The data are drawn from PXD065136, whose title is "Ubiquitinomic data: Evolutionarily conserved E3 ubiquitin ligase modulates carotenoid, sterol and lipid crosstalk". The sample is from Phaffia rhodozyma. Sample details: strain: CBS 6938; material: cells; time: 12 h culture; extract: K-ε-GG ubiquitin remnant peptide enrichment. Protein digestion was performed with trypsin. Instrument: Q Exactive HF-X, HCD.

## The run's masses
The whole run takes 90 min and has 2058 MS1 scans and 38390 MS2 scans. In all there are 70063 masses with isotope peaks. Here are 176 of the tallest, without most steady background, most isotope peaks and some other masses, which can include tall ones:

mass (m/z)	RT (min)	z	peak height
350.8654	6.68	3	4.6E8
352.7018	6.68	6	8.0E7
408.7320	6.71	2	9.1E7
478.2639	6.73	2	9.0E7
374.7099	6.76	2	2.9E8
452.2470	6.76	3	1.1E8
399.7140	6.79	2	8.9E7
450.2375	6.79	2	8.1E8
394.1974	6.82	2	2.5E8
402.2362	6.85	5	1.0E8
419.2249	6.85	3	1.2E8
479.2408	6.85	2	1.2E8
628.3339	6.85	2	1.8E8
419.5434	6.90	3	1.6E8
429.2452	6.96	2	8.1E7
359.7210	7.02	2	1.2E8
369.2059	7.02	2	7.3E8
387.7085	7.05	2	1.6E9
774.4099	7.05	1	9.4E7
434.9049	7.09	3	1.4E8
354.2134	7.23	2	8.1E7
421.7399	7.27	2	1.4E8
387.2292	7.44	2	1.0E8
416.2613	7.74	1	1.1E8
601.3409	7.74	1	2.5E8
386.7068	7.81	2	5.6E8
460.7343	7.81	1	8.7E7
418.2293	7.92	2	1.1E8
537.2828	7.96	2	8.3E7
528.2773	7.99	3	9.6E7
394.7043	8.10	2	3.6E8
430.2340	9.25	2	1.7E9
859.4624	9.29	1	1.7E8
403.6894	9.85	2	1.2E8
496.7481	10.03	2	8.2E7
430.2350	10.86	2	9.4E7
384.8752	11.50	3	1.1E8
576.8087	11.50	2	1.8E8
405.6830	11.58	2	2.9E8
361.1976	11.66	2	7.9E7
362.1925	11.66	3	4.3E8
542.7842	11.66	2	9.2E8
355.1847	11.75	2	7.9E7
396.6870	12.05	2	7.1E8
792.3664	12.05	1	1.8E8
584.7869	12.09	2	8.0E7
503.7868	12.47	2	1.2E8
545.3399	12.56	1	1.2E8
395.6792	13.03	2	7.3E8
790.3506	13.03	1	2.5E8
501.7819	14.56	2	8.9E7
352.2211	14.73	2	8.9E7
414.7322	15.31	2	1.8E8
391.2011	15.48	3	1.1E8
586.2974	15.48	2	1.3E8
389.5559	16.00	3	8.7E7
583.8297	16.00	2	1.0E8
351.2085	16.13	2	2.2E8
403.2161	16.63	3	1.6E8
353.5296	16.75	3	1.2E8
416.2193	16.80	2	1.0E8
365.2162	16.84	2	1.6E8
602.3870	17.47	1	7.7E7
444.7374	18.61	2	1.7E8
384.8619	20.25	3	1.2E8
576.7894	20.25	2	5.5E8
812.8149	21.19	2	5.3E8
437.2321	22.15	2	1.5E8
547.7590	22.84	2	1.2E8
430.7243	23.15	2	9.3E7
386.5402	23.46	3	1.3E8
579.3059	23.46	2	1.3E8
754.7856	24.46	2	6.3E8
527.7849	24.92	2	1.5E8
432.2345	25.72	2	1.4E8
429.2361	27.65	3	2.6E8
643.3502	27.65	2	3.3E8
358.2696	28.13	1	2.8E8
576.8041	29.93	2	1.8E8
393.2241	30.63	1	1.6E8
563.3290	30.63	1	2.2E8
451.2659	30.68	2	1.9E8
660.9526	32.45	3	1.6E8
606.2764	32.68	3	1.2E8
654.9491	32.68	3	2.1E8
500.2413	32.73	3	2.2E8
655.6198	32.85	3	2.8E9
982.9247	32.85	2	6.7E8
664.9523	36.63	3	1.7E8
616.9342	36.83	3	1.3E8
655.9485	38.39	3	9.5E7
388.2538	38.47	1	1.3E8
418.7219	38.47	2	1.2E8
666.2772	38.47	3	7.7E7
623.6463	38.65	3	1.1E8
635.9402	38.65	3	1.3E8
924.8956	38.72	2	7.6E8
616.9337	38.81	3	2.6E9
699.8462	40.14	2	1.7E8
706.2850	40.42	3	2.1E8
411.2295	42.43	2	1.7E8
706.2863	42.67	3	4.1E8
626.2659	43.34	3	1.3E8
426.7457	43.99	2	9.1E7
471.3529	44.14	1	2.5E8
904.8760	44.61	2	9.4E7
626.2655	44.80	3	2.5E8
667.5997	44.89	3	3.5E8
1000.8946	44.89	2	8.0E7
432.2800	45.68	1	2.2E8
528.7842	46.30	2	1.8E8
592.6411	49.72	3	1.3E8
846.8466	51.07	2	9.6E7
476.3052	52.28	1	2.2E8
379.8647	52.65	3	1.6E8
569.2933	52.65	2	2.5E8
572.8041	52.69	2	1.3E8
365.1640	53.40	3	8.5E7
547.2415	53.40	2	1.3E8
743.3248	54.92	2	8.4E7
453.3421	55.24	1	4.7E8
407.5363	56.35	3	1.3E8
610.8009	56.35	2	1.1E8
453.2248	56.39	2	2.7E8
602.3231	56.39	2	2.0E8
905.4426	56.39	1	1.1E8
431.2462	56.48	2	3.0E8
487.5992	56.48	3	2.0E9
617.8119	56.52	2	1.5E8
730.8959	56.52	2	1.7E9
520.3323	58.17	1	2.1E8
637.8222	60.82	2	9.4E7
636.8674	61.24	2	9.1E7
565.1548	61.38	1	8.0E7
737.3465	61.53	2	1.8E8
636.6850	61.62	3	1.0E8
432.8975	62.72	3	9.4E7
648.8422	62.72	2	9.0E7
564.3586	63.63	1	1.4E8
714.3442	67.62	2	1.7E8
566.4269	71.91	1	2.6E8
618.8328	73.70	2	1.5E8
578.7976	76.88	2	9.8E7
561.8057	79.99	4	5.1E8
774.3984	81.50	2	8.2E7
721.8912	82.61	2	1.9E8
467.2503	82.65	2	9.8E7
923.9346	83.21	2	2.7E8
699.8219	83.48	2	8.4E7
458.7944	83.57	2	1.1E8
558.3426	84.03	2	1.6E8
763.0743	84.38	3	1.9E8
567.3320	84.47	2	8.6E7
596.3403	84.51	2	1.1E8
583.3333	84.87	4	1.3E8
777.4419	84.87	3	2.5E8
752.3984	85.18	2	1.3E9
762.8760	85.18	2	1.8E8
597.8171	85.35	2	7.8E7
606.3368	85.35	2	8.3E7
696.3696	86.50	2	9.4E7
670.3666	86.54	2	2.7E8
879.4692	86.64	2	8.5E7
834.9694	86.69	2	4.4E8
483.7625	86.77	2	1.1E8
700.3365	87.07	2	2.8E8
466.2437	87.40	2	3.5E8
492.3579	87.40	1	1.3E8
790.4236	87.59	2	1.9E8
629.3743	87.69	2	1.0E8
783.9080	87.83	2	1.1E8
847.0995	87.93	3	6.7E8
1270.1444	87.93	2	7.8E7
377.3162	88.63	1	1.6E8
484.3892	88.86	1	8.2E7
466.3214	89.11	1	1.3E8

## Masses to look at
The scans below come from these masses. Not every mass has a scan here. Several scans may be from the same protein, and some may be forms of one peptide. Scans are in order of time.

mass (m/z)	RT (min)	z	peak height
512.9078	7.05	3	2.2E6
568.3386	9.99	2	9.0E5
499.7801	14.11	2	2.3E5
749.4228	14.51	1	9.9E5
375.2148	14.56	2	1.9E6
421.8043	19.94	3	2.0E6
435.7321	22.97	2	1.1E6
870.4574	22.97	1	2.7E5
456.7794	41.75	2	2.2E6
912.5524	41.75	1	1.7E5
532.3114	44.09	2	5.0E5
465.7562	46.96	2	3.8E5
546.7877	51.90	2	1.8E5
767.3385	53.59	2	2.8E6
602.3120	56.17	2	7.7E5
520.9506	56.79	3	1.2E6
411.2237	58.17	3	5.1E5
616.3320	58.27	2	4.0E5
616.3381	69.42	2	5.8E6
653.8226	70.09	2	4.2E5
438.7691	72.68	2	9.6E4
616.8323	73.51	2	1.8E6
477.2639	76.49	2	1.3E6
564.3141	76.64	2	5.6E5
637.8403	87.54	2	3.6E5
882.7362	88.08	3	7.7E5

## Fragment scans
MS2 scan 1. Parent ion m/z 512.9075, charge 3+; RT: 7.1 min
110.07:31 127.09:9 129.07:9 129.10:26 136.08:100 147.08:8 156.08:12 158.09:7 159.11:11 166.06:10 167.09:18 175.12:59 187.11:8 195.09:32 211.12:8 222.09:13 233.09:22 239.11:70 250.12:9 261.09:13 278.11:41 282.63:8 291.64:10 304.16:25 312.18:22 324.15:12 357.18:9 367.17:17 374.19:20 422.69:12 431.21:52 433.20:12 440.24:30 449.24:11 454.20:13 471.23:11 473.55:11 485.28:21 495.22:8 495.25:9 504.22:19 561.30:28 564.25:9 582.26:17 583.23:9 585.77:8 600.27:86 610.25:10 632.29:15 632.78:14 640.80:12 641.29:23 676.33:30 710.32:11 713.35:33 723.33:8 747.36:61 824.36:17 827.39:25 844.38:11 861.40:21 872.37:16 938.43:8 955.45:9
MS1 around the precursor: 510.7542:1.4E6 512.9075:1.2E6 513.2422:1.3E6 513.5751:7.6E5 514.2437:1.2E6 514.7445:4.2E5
Peptide candidates:
* THQSQQNLC[+57.0215]QHR, 0.99
From: DUF3295 domain-containing protein (A0A0F7SL11, Phaffia rhodozyma)
Labelled peaks:
immonium H 110.07
y1-NH3 158.09
y1 175.12
a2 211.12
b2 239.11
b5-H2O²⁺ 282.63
b5²⁺ 291.64
y2 312.18
y5²⁺ 357.18
b3 367.17
y3 440.24
b4 454.20
b5-H2O 564.25
b5 582.26
y9²⁺ 585.77
y4 600.27
y10-H2O²⁺ 640.80
y10-NH3²⁺ 641.29
b6 710.32
y5 713.35
b7 824.36
y6 827.39
y7-NH3 938.43
y7 955.45

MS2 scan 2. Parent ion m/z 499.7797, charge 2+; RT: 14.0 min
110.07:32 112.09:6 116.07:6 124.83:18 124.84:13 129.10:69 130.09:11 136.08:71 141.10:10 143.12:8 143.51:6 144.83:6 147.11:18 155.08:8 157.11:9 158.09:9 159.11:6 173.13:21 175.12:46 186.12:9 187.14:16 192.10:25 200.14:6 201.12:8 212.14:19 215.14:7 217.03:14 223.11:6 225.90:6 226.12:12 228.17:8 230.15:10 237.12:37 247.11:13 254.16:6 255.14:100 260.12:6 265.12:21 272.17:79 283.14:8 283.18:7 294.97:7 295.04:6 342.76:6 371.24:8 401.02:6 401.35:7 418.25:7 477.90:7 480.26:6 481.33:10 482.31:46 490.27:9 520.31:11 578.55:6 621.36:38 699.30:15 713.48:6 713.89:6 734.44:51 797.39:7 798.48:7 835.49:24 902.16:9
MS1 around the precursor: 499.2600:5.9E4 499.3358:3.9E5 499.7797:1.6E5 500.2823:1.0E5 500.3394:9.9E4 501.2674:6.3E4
Peptide candidates:
* YTLTSTGKK, 0.99
From: Aspartic protease (pr1, O60020, Phaffia rhodozyma)
Labelled peaks:
y1-H2O 129.10
y1-NH3 130.09
immonium Y 136.08
y1 147.11
a2 237.12
b2-H2O 247.11
b2 265.12
y8²⁺ 418.25
y5 520.31
y6 621.36
y7 734.44
y8 835.49

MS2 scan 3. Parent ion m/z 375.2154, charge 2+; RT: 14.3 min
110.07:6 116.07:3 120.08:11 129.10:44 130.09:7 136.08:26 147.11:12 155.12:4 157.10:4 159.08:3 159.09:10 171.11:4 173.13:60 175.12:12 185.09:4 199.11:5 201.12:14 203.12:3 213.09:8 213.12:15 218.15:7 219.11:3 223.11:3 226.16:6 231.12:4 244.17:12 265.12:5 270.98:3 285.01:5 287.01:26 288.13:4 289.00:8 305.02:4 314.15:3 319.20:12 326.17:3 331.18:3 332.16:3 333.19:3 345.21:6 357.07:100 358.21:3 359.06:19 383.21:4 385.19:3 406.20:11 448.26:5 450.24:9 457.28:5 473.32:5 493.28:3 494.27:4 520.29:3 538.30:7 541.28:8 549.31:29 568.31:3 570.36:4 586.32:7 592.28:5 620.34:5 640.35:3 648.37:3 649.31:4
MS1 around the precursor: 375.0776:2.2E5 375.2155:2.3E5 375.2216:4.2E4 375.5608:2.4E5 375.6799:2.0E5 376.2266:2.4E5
Peptide candidates:
* TVVMTAK, 0.99
From: Conserved oligomeric Golgi complex subunit 6 (A0A0F7SJ36, Phaffia rhodozyma)
Labelled peaks:
y1-H2O 129.10
y1-NH3 130.09
y1 147.11
a2 173.13
b2 201.12
y2 218.15
VMT-H2O internal 314.15
y3 319.20
VMT internal 332.16
y4 450.24
y5 549.31
y6 648.37

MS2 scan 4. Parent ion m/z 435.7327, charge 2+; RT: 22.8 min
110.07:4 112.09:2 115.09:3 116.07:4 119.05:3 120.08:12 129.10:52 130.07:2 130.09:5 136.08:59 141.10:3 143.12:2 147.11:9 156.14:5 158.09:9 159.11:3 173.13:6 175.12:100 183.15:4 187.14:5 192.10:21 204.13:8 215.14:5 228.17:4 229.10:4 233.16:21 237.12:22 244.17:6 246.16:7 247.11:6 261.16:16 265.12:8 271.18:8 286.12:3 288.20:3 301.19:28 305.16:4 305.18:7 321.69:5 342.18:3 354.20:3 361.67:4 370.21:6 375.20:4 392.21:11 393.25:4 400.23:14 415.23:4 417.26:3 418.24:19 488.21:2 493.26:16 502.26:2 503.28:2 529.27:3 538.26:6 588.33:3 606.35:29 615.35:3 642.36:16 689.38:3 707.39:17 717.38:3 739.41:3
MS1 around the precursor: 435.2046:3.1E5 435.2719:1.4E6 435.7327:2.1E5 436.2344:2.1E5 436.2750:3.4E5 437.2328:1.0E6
Relative to scan 2, this peptide measures about 128.09 Da lighter. Recurring here: scan 2's b2 and y1. Moved by the same mass, divided by the ion's charge: that scan's y5 to 392.21 (y4 here), y6 to 493.26 (y5 here), y7 to 606.35 (y6 here), y8 to 707.39 (y7 here), y8²⁺ to 354.20 (y7²⁺ here).
Peptide candidates:
* YTLTSTGK, 0.99
From: Aspartic protease (pr1, O60020, Phaffia rhodozyma)
Labelled peaks:
y1-H2O 129.10
y1-NH3 130.09
immonium Y 136.08
y1 147.11
y2 204.13
a2 237.12
b2-H2O 247.11
b2 265.12
y3 305.18
y7²⁺ 354.20
y4 392.21
y5 493.26
y6-H2O 588.33
y6 606.35
y7-H2O 689.38
y7 707.39

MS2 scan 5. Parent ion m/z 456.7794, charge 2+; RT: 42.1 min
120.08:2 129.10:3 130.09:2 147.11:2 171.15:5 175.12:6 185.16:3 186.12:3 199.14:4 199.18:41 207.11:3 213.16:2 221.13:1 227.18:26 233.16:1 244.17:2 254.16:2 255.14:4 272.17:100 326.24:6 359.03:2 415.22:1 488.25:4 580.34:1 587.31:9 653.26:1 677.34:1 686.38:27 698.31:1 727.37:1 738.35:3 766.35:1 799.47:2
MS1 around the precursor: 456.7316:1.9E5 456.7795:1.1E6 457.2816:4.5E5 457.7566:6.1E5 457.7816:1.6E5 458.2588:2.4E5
Peptide candidates:
* IIVVTDPR, 0.99
From: Small ribosomal subunit protein uS2 (RPS0, A0A0F7SN32, Phaffia rhodozyma)
Labelled peaks:
VV-CO internal 171.15
y1 175.12
IV-CO internal 185.16
VV internal 199.14
a2 199.18
IV internal 213.16
b2 227.18
y2-H2O 254.16
y2-NH3 255.14
y2 272.17
b3 326.24
VVTD internal 415.22
y4 488.25
y5 587.31
y6 686.38
y7 799.47

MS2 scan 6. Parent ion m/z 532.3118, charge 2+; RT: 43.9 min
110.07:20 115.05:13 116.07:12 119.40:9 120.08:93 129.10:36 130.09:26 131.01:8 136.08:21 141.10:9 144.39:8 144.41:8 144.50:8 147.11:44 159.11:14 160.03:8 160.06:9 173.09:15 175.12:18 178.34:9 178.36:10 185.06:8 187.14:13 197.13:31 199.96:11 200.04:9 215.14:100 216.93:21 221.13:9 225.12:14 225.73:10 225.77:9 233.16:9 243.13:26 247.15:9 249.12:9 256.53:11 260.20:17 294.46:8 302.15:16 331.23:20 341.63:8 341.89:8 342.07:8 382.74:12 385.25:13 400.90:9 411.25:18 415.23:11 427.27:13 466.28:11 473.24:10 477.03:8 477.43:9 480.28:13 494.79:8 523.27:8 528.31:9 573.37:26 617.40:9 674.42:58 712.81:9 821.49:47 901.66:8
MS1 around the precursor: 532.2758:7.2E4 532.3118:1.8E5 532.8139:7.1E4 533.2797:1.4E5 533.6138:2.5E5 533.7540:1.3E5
Peptide candidates:
* ELFTK[+114.0429]ALK, 0.99
From: Conserved oligomeric Golgi complex subunit 6 (A0A0F7SJ36, Phaffia rhodozyma)
Labelled peaks:
immonium F 120.08
y1-H2O 129.10
y1-NH3 130.09
y1 147.11
a2 215.14
FT-CO internal 221.13
b2-H2O 225.12
b2 243.13
FT internal 249.12
y2 260.20
y3 331.23
y6²⁺ 411.25
TK[+114.0429]A internal 415.23
K[+114.0429]AL internal 427.27
b4-H2O 473.24
TK[+114.0429]AL internal 528.31
y4 573.37
y5 674.42
y6 821.49

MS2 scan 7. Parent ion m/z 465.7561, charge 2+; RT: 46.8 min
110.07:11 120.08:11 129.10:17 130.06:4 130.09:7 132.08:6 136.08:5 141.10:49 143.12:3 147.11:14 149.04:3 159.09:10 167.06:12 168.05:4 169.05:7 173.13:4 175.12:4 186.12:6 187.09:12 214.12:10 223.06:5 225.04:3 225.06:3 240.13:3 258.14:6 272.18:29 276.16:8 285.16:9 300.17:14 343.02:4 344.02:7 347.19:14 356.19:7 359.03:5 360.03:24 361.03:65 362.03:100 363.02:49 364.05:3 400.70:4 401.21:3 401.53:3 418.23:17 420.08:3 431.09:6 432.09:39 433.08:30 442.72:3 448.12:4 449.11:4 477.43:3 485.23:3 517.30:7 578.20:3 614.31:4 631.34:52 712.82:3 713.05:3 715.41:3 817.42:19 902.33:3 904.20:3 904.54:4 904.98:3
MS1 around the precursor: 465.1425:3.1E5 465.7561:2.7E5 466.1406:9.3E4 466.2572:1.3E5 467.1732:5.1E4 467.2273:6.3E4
Peptide candidates:
* LWNVAAEK, 0.99
From: Threonine aldolase (A0A0F7STW1, Phaffia rhodozyma)
Labelled peaks:
y1-H2O 129.10
y1-NH3 130.09
y1 147.11
immonium W 159.09
y2-H2O 258.14
a2 272.18
y2 276.16
NVA internal 285.16
b2 300.17
y3 347.19
NVAA internal 356.19
y7-NH3²⁺ 400.70
y4-NH3 401.21
y4 418.23
y5 517.30
y6-NH3 614.31
y6 631.34
y7 817.42

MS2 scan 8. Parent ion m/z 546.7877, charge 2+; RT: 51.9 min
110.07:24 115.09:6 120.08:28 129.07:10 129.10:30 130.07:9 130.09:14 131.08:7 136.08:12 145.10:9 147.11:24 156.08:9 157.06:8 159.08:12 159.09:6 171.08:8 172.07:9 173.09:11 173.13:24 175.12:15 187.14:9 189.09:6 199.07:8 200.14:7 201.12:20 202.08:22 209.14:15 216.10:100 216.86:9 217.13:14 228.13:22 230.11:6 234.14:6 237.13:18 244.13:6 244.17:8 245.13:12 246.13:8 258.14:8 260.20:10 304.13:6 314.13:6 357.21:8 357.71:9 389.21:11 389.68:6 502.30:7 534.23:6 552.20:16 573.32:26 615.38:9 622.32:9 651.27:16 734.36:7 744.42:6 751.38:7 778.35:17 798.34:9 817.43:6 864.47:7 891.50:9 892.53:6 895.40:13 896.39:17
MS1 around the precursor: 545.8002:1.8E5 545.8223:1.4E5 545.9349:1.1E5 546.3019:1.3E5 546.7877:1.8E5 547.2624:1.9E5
Peptide candidates:
* SNFELINQK, 0.95
From: PanE, apbA (A0A0F7STJ6, Phaffia rhodozyma)
Labelled peaks:
immonium F 120.08
y1-H2O 129.10
y1-NH3 130.09
y1 147.11
b2 202.08
y2-NH3 258.14
y3 389.21
y4 502.30
y5 615.38
y6 744.42
y7 891.50

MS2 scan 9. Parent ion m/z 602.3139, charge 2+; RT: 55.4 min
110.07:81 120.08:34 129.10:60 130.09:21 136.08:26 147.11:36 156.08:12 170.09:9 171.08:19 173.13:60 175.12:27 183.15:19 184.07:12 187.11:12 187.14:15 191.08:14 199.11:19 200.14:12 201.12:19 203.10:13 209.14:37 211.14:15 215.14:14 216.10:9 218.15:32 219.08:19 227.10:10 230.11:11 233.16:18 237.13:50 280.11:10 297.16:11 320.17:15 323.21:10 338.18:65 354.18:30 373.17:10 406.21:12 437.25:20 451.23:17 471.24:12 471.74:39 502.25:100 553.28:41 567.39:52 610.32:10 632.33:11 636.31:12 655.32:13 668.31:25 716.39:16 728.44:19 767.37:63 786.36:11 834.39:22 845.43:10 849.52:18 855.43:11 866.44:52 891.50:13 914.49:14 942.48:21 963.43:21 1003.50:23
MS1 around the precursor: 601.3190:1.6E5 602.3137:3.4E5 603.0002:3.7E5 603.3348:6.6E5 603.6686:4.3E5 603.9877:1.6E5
Peptide candidates:
* TVHVVDFGMAK, 0.99
From: Conserved oligomeric Golgi complex subunit 6 (A0A0F7SJ36, Phaffia rhodozyma)
Labelled peaks:
immonium H 110.07
immonium F 120.08
y1-H2O 129.10
y1-NH3 130.09
y1 147.11
a2 173.13
y2-H2O 200.14
b2 201.12
VH-CO internal 209.14
y2 218.15
VH internal 237.13
b3-H2O 320.17
b3 338.18
y4 406.21
b4 437.25
HVVD internal 451.23
y9²⁺ 502.25
y5 553.28
y6 668.31
y7 767.37
b8 855.43
y8 866.44
y9 1003.50

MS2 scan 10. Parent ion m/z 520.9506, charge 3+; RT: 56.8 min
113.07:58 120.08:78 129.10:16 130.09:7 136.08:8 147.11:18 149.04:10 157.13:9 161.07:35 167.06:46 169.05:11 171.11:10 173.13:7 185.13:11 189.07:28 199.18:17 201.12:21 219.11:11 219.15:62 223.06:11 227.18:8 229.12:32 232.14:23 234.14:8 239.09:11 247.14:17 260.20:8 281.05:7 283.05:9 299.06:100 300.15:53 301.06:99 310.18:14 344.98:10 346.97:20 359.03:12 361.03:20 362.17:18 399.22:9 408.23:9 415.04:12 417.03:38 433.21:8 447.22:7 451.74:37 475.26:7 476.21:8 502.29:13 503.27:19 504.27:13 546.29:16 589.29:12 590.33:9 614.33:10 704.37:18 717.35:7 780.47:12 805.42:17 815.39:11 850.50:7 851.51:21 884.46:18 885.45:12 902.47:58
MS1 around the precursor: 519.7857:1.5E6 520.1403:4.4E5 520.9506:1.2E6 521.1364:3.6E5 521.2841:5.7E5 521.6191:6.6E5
Peptide candidates:
* FVDIAIPTNNK[+114.0429]SK, 0.99
From: Small ribosomal subunit protein uS2 (RPS0, A0A0F7SN32, Phaffia rhodozyma)
Labelled peaks:
immonium F 120.08
y1-H2O 129.10
y1-NH3 130.09
y1 147.11
a2 219.15
y2 234.14
b2 247.14
DIA internal 300.15
b3 362.17
VDIA internal 399.22
y7²⁺ 451.74
b4 475.26
b5 546.29
y4 590.33
y5 704.37
y6 805.42
y7-H2O 884.46
y7-NH3 885.45
y7 902.47

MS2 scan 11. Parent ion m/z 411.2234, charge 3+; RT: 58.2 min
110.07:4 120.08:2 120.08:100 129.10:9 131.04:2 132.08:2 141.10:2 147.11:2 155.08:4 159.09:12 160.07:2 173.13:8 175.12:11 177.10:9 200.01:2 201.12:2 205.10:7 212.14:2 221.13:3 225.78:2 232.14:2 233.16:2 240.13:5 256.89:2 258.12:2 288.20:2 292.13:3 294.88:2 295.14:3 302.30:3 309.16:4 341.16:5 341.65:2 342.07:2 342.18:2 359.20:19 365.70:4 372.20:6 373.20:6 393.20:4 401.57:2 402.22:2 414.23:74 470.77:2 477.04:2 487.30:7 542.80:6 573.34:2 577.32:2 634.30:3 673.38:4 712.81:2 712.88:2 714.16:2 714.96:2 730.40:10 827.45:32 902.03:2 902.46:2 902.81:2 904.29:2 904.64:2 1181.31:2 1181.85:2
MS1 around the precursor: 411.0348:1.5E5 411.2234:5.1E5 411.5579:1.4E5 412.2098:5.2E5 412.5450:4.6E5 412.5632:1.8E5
Peptide candidates:
* FGSIPGWKPSR, 0.99
From: PanE, apbA (A0A0F7STJ6, Phaffia rhodozyma)
Labelled peaks:
immonium F 120.08
PG internal 155.08
immonium W 159.09
SI-CO internal 173.13
y1 175.12
a2 177.10
SI internal 201.12
b2 205.10
b3 292.13
PGW internal 341.16
y3-NH3 342.18
y3 359.20
y6²⁺ 365.70
GWK internal 372.20
y7²⁺ 414.23
y8²⁺ 470.77
y4 487.30
y10²⁺ 542.80
y5 673.38
y6 730.40
y7 827.45

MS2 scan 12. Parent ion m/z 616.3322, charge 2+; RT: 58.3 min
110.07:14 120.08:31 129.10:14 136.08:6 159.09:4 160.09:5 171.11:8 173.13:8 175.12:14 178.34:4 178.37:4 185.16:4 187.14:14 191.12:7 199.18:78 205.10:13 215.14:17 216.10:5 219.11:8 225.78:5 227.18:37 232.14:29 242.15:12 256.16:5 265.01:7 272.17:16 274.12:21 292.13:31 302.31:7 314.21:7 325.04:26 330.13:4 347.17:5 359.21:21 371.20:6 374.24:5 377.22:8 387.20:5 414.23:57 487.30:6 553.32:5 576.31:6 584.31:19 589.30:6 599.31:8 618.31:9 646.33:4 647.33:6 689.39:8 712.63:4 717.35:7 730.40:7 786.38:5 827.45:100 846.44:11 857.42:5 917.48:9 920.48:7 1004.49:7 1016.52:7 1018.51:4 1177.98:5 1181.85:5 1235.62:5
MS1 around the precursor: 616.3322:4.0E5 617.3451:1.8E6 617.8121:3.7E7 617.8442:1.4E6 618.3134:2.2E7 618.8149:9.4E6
Same neutral mass as scan 11, in a different charge state and at about the same time. The peaks in common include that scan's b2, b3, y1, y3, y4, y6, y7 and y7²⁺.
Peptide candidates:
* FGSIPGWKPSR, 0.99
From: PanE, apbA (A0A0F7STJ6, Phaffia rhodozyma)
Labelled peaks:
immonium F 120.08
immonium W 159.09
y1 175.12
b2 205.10
b3-H2O 274.12
b3 292.13
y3 359.21
b4-H2O 387.20
y7²⁺ 414.23
y4 487.30
y6 730.40
y7 827.45

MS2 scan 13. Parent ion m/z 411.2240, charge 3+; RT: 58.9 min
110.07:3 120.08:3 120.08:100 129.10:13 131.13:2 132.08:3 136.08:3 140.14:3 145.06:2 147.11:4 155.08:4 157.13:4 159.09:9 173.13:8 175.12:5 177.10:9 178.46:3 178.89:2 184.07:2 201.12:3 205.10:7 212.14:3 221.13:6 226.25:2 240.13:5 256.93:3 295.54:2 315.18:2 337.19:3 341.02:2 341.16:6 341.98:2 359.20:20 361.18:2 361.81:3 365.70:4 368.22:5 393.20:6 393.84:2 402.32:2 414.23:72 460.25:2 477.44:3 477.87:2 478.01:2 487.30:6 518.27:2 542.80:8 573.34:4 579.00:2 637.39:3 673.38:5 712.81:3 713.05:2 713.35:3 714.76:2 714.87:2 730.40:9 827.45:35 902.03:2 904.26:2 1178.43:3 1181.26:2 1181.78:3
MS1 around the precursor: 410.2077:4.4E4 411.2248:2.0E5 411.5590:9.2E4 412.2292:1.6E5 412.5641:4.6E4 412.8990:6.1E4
The same neutral mass as scan 12, in a different charge state. The peaks in common include scan 12's b2, y1, y3, y4, y6, y7 and y7²⁺.
Peptide candidates:
* FGSIPGWKPSR, 0.99
From: PanE, apbA (A0A0F7STJ6, Phaffia rhodozyma)
Labelled peaks:
immonium F 120.08
GS internal 145.06
PG internal 155.08
immonium W 159.09
SI-CO internal 173.13
y1 175.12
a2 177.10
SI internal 201.12
b2 205.10
WK internal 315.18
y5²⁺ 337.19
PGW internal 341.16
y3 359.20
y6²⁺ 365.70
y7²⁺ 414.23
y4 487.30
y10²⁺ 542.80
y5 673.38
y6 730.40
y7 827.45

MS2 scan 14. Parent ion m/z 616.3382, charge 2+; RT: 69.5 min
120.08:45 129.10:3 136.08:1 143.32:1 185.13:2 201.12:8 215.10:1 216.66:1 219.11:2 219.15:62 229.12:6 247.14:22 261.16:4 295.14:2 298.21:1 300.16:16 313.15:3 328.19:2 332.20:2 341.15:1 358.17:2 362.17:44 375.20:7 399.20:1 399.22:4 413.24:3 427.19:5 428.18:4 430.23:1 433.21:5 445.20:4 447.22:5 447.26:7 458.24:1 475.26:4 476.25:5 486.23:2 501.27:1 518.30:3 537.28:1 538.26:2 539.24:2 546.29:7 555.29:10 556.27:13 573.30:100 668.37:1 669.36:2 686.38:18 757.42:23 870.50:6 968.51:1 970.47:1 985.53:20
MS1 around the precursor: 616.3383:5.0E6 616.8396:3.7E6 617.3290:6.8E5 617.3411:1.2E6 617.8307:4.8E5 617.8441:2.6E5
Relative to scan 10, the neutral mass is about 329.17 Da lighter. Shared peaks include scan 10's b2, b3, b4 and b5. Moved by the same mass: scan 10's y4 to 261.16 (y2 here), y5 to 375.20 (y3 here), y6 to 476.25 (y4 here), y7 to 573.30 (y5 here).
Peptide candidates:
* FVDIAIPTNNK, 0.99
From: Small ribosomal subunit protein uS2 (RPS0, A0A0F7SN32, Phaffia rhodozyma)
Labelled peaks:
immonium F 120.08
y1-H2O 129.10
IA internal 185.13
DI-CO internal 201.12
VD internal 215.10
a2 219.15
DI internal 229.12
b2 247.14
y2 261.16
PTN-H2O internal 295.14
IAI internal 298.21
DIA internal 300.16
PTN internal 313.15
VDI internal 328.19
y3-NH3 358.17
b3 362.17
y3 375.20
VDIA internal 399.22
DIAI internal 413.24
PTNN internal 427.19
a4 447.26
y4-H2O 458.24
b4 475.26
y4 476.25
a5 518.30
b5 546.29
y5-H2O 555.29
y5-NH3 556.27
y5 573.30
y6-H2O 668.37
y6-NH3 669.36
y6 686.38
y7 757.42
y8 870.50
y9-NH3 968.51
y9 985.53

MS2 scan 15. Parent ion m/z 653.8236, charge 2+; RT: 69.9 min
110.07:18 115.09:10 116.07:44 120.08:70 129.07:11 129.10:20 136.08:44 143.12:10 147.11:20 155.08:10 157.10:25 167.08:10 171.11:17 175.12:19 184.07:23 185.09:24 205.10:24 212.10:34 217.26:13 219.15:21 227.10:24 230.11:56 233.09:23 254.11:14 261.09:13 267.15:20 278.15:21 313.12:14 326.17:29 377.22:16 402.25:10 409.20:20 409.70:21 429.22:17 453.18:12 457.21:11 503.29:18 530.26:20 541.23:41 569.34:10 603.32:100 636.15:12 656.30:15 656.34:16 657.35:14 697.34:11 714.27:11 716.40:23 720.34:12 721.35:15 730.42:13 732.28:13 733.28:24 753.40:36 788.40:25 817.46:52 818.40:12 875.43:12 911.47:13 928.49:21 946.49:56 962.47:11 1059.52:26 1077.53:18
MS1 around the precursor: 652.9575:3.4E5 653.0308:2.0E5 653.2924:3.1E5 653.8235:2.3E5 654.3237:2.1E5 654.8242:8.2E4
Peptide candidates:
* GATMETLPEVMK, 0.99
From: Threonine aldolase (A0A0F7STW1, Phaffia rhodozyma)
Labelled peaks:
b2 129.07
y1-H2O 129.10
y1 147.11
b3-H2O 212.10
b3 230.11
y2 278.15
PEV internal 326.17
y3 377.22
PEVM internal 457.21
y9-H2O²⁺ 530.26
y5 603.32
y6 716.40
y7 817.46
y8-H2O 928.49
y8 946.49
y9-H2O 1059.52
y9 1077.53

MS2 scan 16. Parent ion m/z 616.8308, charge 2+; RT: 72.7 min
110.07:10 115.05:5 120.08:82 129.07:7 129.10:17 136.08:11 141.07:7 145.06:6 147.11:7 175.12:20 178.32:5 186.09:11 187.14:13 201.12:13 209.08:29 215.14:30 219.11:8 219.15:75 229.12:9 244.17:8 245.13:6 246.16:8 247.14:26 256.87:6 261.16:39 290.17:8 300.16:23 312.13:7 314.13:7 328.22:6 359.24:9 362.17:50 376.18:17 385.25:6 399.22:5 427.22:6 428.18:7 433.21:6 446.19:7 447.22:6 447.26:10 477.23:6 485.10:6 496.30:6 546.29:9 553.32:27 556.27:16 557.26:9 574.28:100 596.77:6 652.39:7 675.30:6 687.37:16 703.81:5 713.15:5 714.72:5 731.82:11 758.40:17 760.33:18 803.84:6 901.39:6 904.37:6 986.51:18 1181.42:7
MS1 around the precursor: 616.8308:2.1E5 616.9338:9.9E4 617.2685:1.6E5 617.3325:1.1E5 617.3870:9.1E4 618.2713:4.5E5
Against scan 14, this peptide measures about 0.99 Da heavier. Shared peaks include that scan's b2, b3, b5 and y2. Shifted by that mass: that scan's y3 to 376.18, y4 to 477.23, y5 to 574.28, y6 to 687.37, y7 to 758.40.
Peptide candidates:
* FVDIAIPTN[+0.9840]NK, 0.95
From: Small ribosomal subunit protein uS2 (RPS0, A0A0F7SN32, Phaffia rhodozyma)
Labelled peaks:
immonium F 120.08
y1-H2O 129.10
y1 147.11
DI-CO internal 201.12
a2 219.15
DI internal 229.12
b2 247.14
y2 261.16
DIA internal 300.16
PTN[+0.9840] internal 314.13
b3 362.17
y3 376.18
VDIA internal 399.22
IPTN[+0.9840] internal 427.22
PTN[+0.9840]N internal 428.18
y4 477.23
b5 546.29
y5-H2O 556.27
y5-NH3 557.26
y5 574.28
y6 687.37
y7 758.40
y9 986.51

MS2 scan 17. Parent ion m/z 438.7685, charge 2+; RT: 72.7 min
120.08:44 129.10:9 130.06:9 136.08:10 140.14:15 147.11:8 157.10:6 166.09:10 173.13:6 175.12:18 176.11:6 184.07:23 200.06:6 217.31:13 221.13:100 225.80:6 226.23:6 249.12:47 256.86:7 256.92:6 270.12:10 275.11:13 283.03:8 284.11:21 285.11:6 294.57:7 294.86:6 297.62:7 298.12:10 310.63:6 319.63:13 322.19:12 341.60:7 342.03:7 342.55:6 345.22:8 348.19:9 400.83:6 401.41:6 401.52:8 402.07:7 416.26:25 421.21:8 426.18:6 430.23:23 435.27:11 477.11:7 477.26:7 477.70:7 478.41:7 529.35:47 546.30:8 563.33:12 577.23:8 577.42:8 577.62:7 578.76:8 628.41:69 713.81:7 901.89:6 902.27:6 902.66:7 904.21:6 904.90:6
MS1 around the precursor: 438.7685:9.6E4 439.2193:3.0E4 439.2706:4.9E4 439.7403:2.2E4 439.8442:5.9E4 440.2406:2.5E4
Peptide candidates:
* TFVLIQR, 0.85
From: PanE, apbA (A0A0F7STJ6, Phaffia rhodozyma)
Labelled peaks:
immonium F 120.08
y1 175.12
a2 221.13
b2 249.12
b3 348.19
y3 416.26
y4 529.35
y5 628.41

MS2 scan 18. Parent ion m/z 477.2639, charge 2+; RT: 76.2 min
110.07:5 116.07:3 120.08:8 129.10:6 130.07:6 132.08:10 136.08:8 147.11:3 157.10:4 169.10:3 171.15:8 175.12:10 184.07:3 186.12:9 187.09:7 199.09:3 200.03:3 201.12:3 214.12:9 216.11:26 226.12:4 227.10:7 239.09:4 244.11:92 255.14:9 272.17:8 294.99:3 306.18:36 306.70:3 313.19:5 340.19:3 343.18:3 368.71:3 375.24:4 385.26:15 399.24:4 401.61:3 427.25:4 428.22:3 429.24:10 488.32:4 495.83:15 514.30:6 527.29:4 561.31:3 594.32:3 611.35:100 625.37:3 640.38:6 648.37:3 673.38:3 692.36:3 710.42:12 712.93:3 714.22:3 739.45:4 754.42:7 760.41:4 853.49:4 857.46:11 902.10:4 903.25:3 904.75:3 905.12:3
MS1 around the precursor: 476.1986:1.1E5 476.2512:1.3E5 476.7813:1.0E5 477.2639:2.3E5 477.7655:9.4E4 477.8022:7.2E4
Peptide candidates:
* GWVPEIPR, 0.99
From: Threonine aldolase (A0A0F7STW1, Phaffia rhodozyma)
Labelled peaks:
y1 175.12
a2 216.11
PE internal 227.10
b2 244.11
y2-NH3 255.14
y2 272.17
y5²⁺ 306.18
PEI internal 340.19
b3 343.18
y3 385.26
y4 514.30
y5-NH3 594.32
y5 611.35
y6 710.42

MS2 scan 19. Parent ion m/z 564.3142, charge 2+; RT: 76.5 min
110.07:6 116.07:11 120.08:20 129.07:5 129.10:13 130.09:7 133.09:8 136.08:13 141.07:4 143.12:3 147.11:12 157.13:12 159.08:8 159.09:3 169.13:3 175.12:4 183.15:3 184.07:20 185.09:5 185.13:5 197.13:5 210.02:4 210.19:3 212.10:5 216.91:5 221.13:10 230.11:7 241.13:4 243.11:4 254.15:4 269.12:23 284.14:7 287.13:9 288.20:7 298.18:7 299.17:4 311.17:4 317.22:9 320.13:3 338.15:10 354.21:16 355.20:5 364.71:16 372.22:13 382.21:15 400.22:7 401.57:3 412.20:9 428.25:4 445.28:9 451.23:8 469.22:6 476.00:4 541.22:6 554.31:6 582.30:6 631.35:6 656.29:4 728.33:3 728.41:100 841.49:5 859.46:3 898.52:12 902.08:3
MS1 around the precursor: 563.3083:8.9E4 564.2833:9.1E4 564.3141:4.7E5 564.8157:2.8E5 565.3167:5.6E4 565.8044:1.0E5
Peptide candidates:
* GATGLPWQGLK, 0.99
From: Conserved oligomeric Golgi complex subunit 6 (A0A0F7SJ36, Phaffia rhodozyma)
Labelled peaks:
b2 129.07
y1-H2O 129.10
y1-NH3 130.09
TG-H2O internal 141.07
y1 147.11
TG internal 159.08
immonium W 159.09
b3-H2O 212.10
b3 230.11
b4-H2O 269.12
PW internal 284.14
b4 287.13
QGL internal 299.17
y3 317.22
y6²⁺ 364.71
a5 372.22
b5-H2O 382.21
b5 400.22
PWQ internal 412.20
y4-NH3 428.25
y4 445.28
PWQG internal 469.22
PWQGL internal 582.30
y5 631.35
y6 728.41
y7 841.49
y8 898.52

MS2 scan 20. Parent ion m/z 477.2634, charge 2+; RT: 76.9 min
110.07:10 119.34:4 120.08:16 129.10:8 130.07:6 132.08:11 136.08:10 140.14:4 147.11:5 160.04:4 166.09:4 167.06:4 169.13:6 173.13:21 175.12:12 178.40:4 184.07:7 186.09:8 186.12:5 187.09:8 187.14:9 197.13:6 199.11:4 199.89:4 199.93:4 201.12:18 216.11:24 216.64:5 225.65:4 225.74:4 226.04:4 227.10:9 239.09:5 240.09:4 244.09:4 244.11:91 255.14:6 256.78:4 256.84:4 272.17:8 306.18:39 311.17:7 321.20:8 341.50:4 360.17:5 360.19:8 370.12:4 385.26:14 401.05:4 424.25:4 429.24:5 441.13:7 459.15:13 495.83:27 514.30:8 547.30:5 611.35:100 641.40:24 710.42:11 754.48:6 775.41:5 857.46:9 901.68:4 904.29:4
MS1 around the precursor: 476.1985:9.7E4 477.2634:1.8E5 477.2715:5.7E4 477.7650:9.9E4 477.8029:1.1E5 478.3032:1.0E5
The same precursor as scan 18. Shared peaks include scan 18's b2, y1, y2, y3, y4, y5, y5²⁺ and y6.
Peptide candidates:
* GWVPEIPR, 0.99
From: Threonine aldolase (A0A0F7STW1, Phaffia rhodozyma)
Labelled peaks:
VP-CO internal 169.13
y1 175.12
VP internal 197.13
PE-CO internal 199.11
a2 216.11
PE internal 227.10
b2 244.11
y2-NH3 255.14
y2 272.17
y5²⁺ 306.18
y3 385.26
y4 514.30
y5 611.35
y6 710.42

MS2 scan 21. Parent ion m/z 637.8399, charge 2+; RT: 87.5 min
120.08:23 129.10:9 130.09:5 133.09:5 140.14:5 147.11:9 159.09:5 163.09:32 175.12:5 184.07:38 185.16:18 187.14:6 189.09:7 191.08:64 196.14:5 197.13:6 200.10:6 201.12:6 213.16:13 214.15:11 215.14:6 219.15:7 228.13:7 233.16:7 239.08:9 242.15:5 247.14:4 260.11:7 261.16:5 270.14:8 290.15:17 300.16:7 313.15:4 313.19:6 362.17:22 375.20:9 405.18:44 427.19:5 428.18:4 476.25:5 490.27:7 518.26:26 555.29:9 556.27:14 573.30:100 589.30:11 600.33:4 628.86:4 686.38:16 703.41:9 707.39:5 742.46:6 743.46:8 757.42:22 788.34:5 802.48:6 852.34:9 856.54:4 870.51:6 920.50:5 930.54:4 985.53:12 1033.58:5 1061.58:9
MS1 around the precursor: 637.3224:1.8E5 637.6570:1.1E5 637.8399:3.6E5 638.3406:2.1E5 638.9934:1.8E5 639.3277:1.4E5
Relative to scan 14, this peptide measures about 43.00 Da heavier. The peaks in common include scan 14's y2, y3, y4, y5, y6, y7, y8 and y9. Moved by the same mass: scan 14's b2 to 290.15, b3 to 405.18, b4 to 518.26, b5 to 589.30.
Peptide candidates:
* [+43.0058]-FVDIAIPTNNK, 0.90
From: Small ribosomal subunit protein uS2 (RPS0, A0A0F7SN32, Phaffia rhodozyma)
Labelled peaks:
immonium F 120.08
y1-H2O 129.10
y1-NH3 130.09
y1 147.11
a1 163.09
b1 191.08
y2 261.16
b2 290.15
DIA internal 300.16
PTN internal 313.15
y3 375.20
b3 405.18
PTNN internal 427.19
y4 476.25
a4 490.27
b4 518.26
y5-H2O 555.29
y5-NH3 556.27
y5 573.30
b5 589.30
y6 686.38
y7 757.42
y8 870.51
y9 985.53

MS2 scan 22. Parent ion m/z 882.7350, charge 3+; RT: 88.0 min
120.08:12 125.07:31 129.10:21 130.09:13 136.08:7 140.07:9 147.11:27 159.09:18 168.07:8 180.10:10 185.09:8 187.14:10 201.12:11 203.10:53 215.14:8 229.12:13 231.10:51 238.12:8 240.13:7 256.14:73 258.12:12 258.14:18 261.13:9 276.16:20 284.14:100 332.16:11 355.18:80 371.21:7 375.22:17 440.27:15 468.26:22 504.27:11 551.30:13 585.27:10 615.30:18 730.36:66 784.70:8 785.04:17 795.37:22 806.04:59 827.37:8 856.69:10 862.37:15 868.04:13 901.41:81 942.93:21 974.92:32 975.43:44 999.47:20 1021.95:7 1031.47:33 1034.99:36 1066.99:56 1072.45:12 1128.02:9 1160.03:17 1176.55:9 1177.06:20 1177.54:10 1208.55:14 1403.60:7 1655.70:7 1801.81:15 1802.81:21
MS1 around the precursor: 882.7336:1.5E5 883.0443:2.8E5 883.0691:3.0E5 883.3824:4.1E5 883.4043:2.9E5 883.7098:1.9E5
Peptide candidates:
* TEPWAIM[+15.9949]PDMFFYRDPEEVEK, 0.99
From: Small ribosomal subunit protein uS2 (RPS0, A0A0F7SN32, Phaffia rhodozyma)
Labelled peaks:
immonium F 120.08
y1-H2O 129.10
y1-NH3 130.09
immonium Y 136.08
y1 147.11
immonium W 159.09
EV-CO internal 201.12
a2 203.10
EV internal 229.12
b2 231.10
PW-CO internal 256.14
WA internal 258.12
y2-H2O 258.14
IM[+15.9949] internal 261.13
y2 276.16
PW internal 284.14
AIM[+15.9949] internal 332.16
PWA internal 355.18
WAI internal 371.21
y3 375.22
PWAI internal 468.26
y4 504.27
b5 585.27
y5-H2O 615.30
y6 730.36
y12²⁺ 795.37
y19³⁺ 806.04
b7-H2O 827.37
b14²⁺ 901.41
y15-CH4SO²⁺ 942.93
y15²⁺ 974.92
y15²⁺ iso1 975.43
y16-CH4SO²⁺ 999.47
y16²⁺ 1031.47
y17-CH4SO²⁺ 1034.99
y17²⁺ 1066.99
y18-CH4SO²⁺ 1128.02
y18²⁺ 1160.03
y19-CH4SO²⁺ 1176.55
y19-CH4SO²⁺ iso1 1177.06
y19²⁺ 1208.55
b14 1801.81
b14 iso1 1802.81

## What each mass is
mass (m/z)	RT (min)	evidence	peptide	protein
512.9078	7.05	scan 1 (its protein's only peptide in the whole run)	THQSQQNLC[+57.0215]QHR	DUF3295 domain-containing protein (A0A0F7SL11) (rests on one peptide)
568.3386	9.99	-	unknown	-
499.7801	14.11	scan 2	YTLTSTGKK	pr1
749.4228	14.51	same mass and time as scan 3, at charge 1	TVVMTAK	Conserved oligomeric Golgi complex subunit 6 (A0A0F7SJ36)
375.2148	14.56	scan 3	TVVMTAK	Conserved oligomeric Golgi complex subunit 6 (A0A0F7SJ36)
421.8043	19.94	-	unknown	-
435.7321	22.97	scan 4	YTLTSTGK	pr1
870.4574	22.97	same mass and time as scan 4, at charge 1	YTLTSTGK	pr1
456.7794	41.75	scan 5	IIVVTDPR	RPS0
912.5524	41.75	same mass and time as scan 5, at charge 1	IIVVTDPR	RPS0
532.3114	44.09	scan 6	ELFTK[+114.0429]ALK	Conserved oligomeric Golgi complex subunit 6 (A0A0F7SJ36)
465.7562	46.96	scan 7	LWNVAAEK	Threonine aldolase (A0A0F7STW1)
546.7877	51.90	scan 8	SNFELINQK	PanE, apbA (A0A0F7STJ6)
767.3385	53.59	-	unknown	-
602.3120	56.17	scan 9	TVHVVDFGMAK	Conserved oligomeric Golgi complex subunit 6 (A0A0F7SJ36)
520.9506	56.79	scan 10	FVDIAIPTNNK[+114.0429]SK	RPS0
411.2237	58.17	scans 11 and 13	FGSIPGWKPSR	PanE, apbA (A0A0F7STJ6)
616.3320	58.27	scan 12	FGSIPGWKPSR	PanE, apbA (A0A0F7STJ6)
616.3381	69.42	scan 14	FVDIAIPTNNK	RPS0
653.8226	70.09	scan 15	GATMETLPEVMK	Threonine aldolase (A0A0F7STW1)
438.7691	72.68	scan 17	TFVLIQR	PanE, apbA (A0A0F7STJ6)
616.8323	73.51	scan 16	FVDIAIPTN[+0.9840]NK	RPS0
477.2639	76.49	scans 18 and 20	GWVPEIPR	Threonine aldolase (A0A0F7STW1)
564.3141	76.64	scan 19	GATGLPWQGLK	Conserved oligomeric Golgi complex subunit 6 (A0A0F7SJ36)
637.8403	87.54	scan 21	[+43.0058]-FVDIAIPTNNK	RPS0
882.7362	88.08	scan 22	TEPWAIM[+15.9949]PDMFFYRDPEEVEK	RPS0

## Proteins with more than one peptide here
- Scans 2 and 4: 2 peptides of Aspartic protease (pr1, O60020, Phaffia rhodozyma). These scans cover residues 137-145 of its 405 residues.
- Scans 3, 6, 9 and 19: 4 peptides of Conserved oligomeric Golgi complex subunit 6 (A0A0F7SJ36, Phaffia rhodozyma). These scans cover residues 894-900, 936-946, 1001-1011 and 1065-1072 of its 1255 residues.
- Scans 5, 10, 14, 16, 21 and 22: 4 peptides of Small ribosomal subunit protein uS2 (RPS0, A0A0F7SN32, Phaffia rhodozyma). These scans cover residues 123-130, 158-170 and 194-214 of its 294 residues.
- Scans 7, 15, 18 and 20: 3 peptides of Threonine aldolase (A0A0F7STW1, Phaffia rhodozyma). These scans cover residues 197-216 and 374-381 of its 404 residues.
- Scans 8, 11, 12, 13 and 17: 3 peptides of PanE, apbA (A0A0F7STJ6, Phaffia rhodozyma). These scans cover residues 41-49, 59-69 and 113-119 of its 320 residues.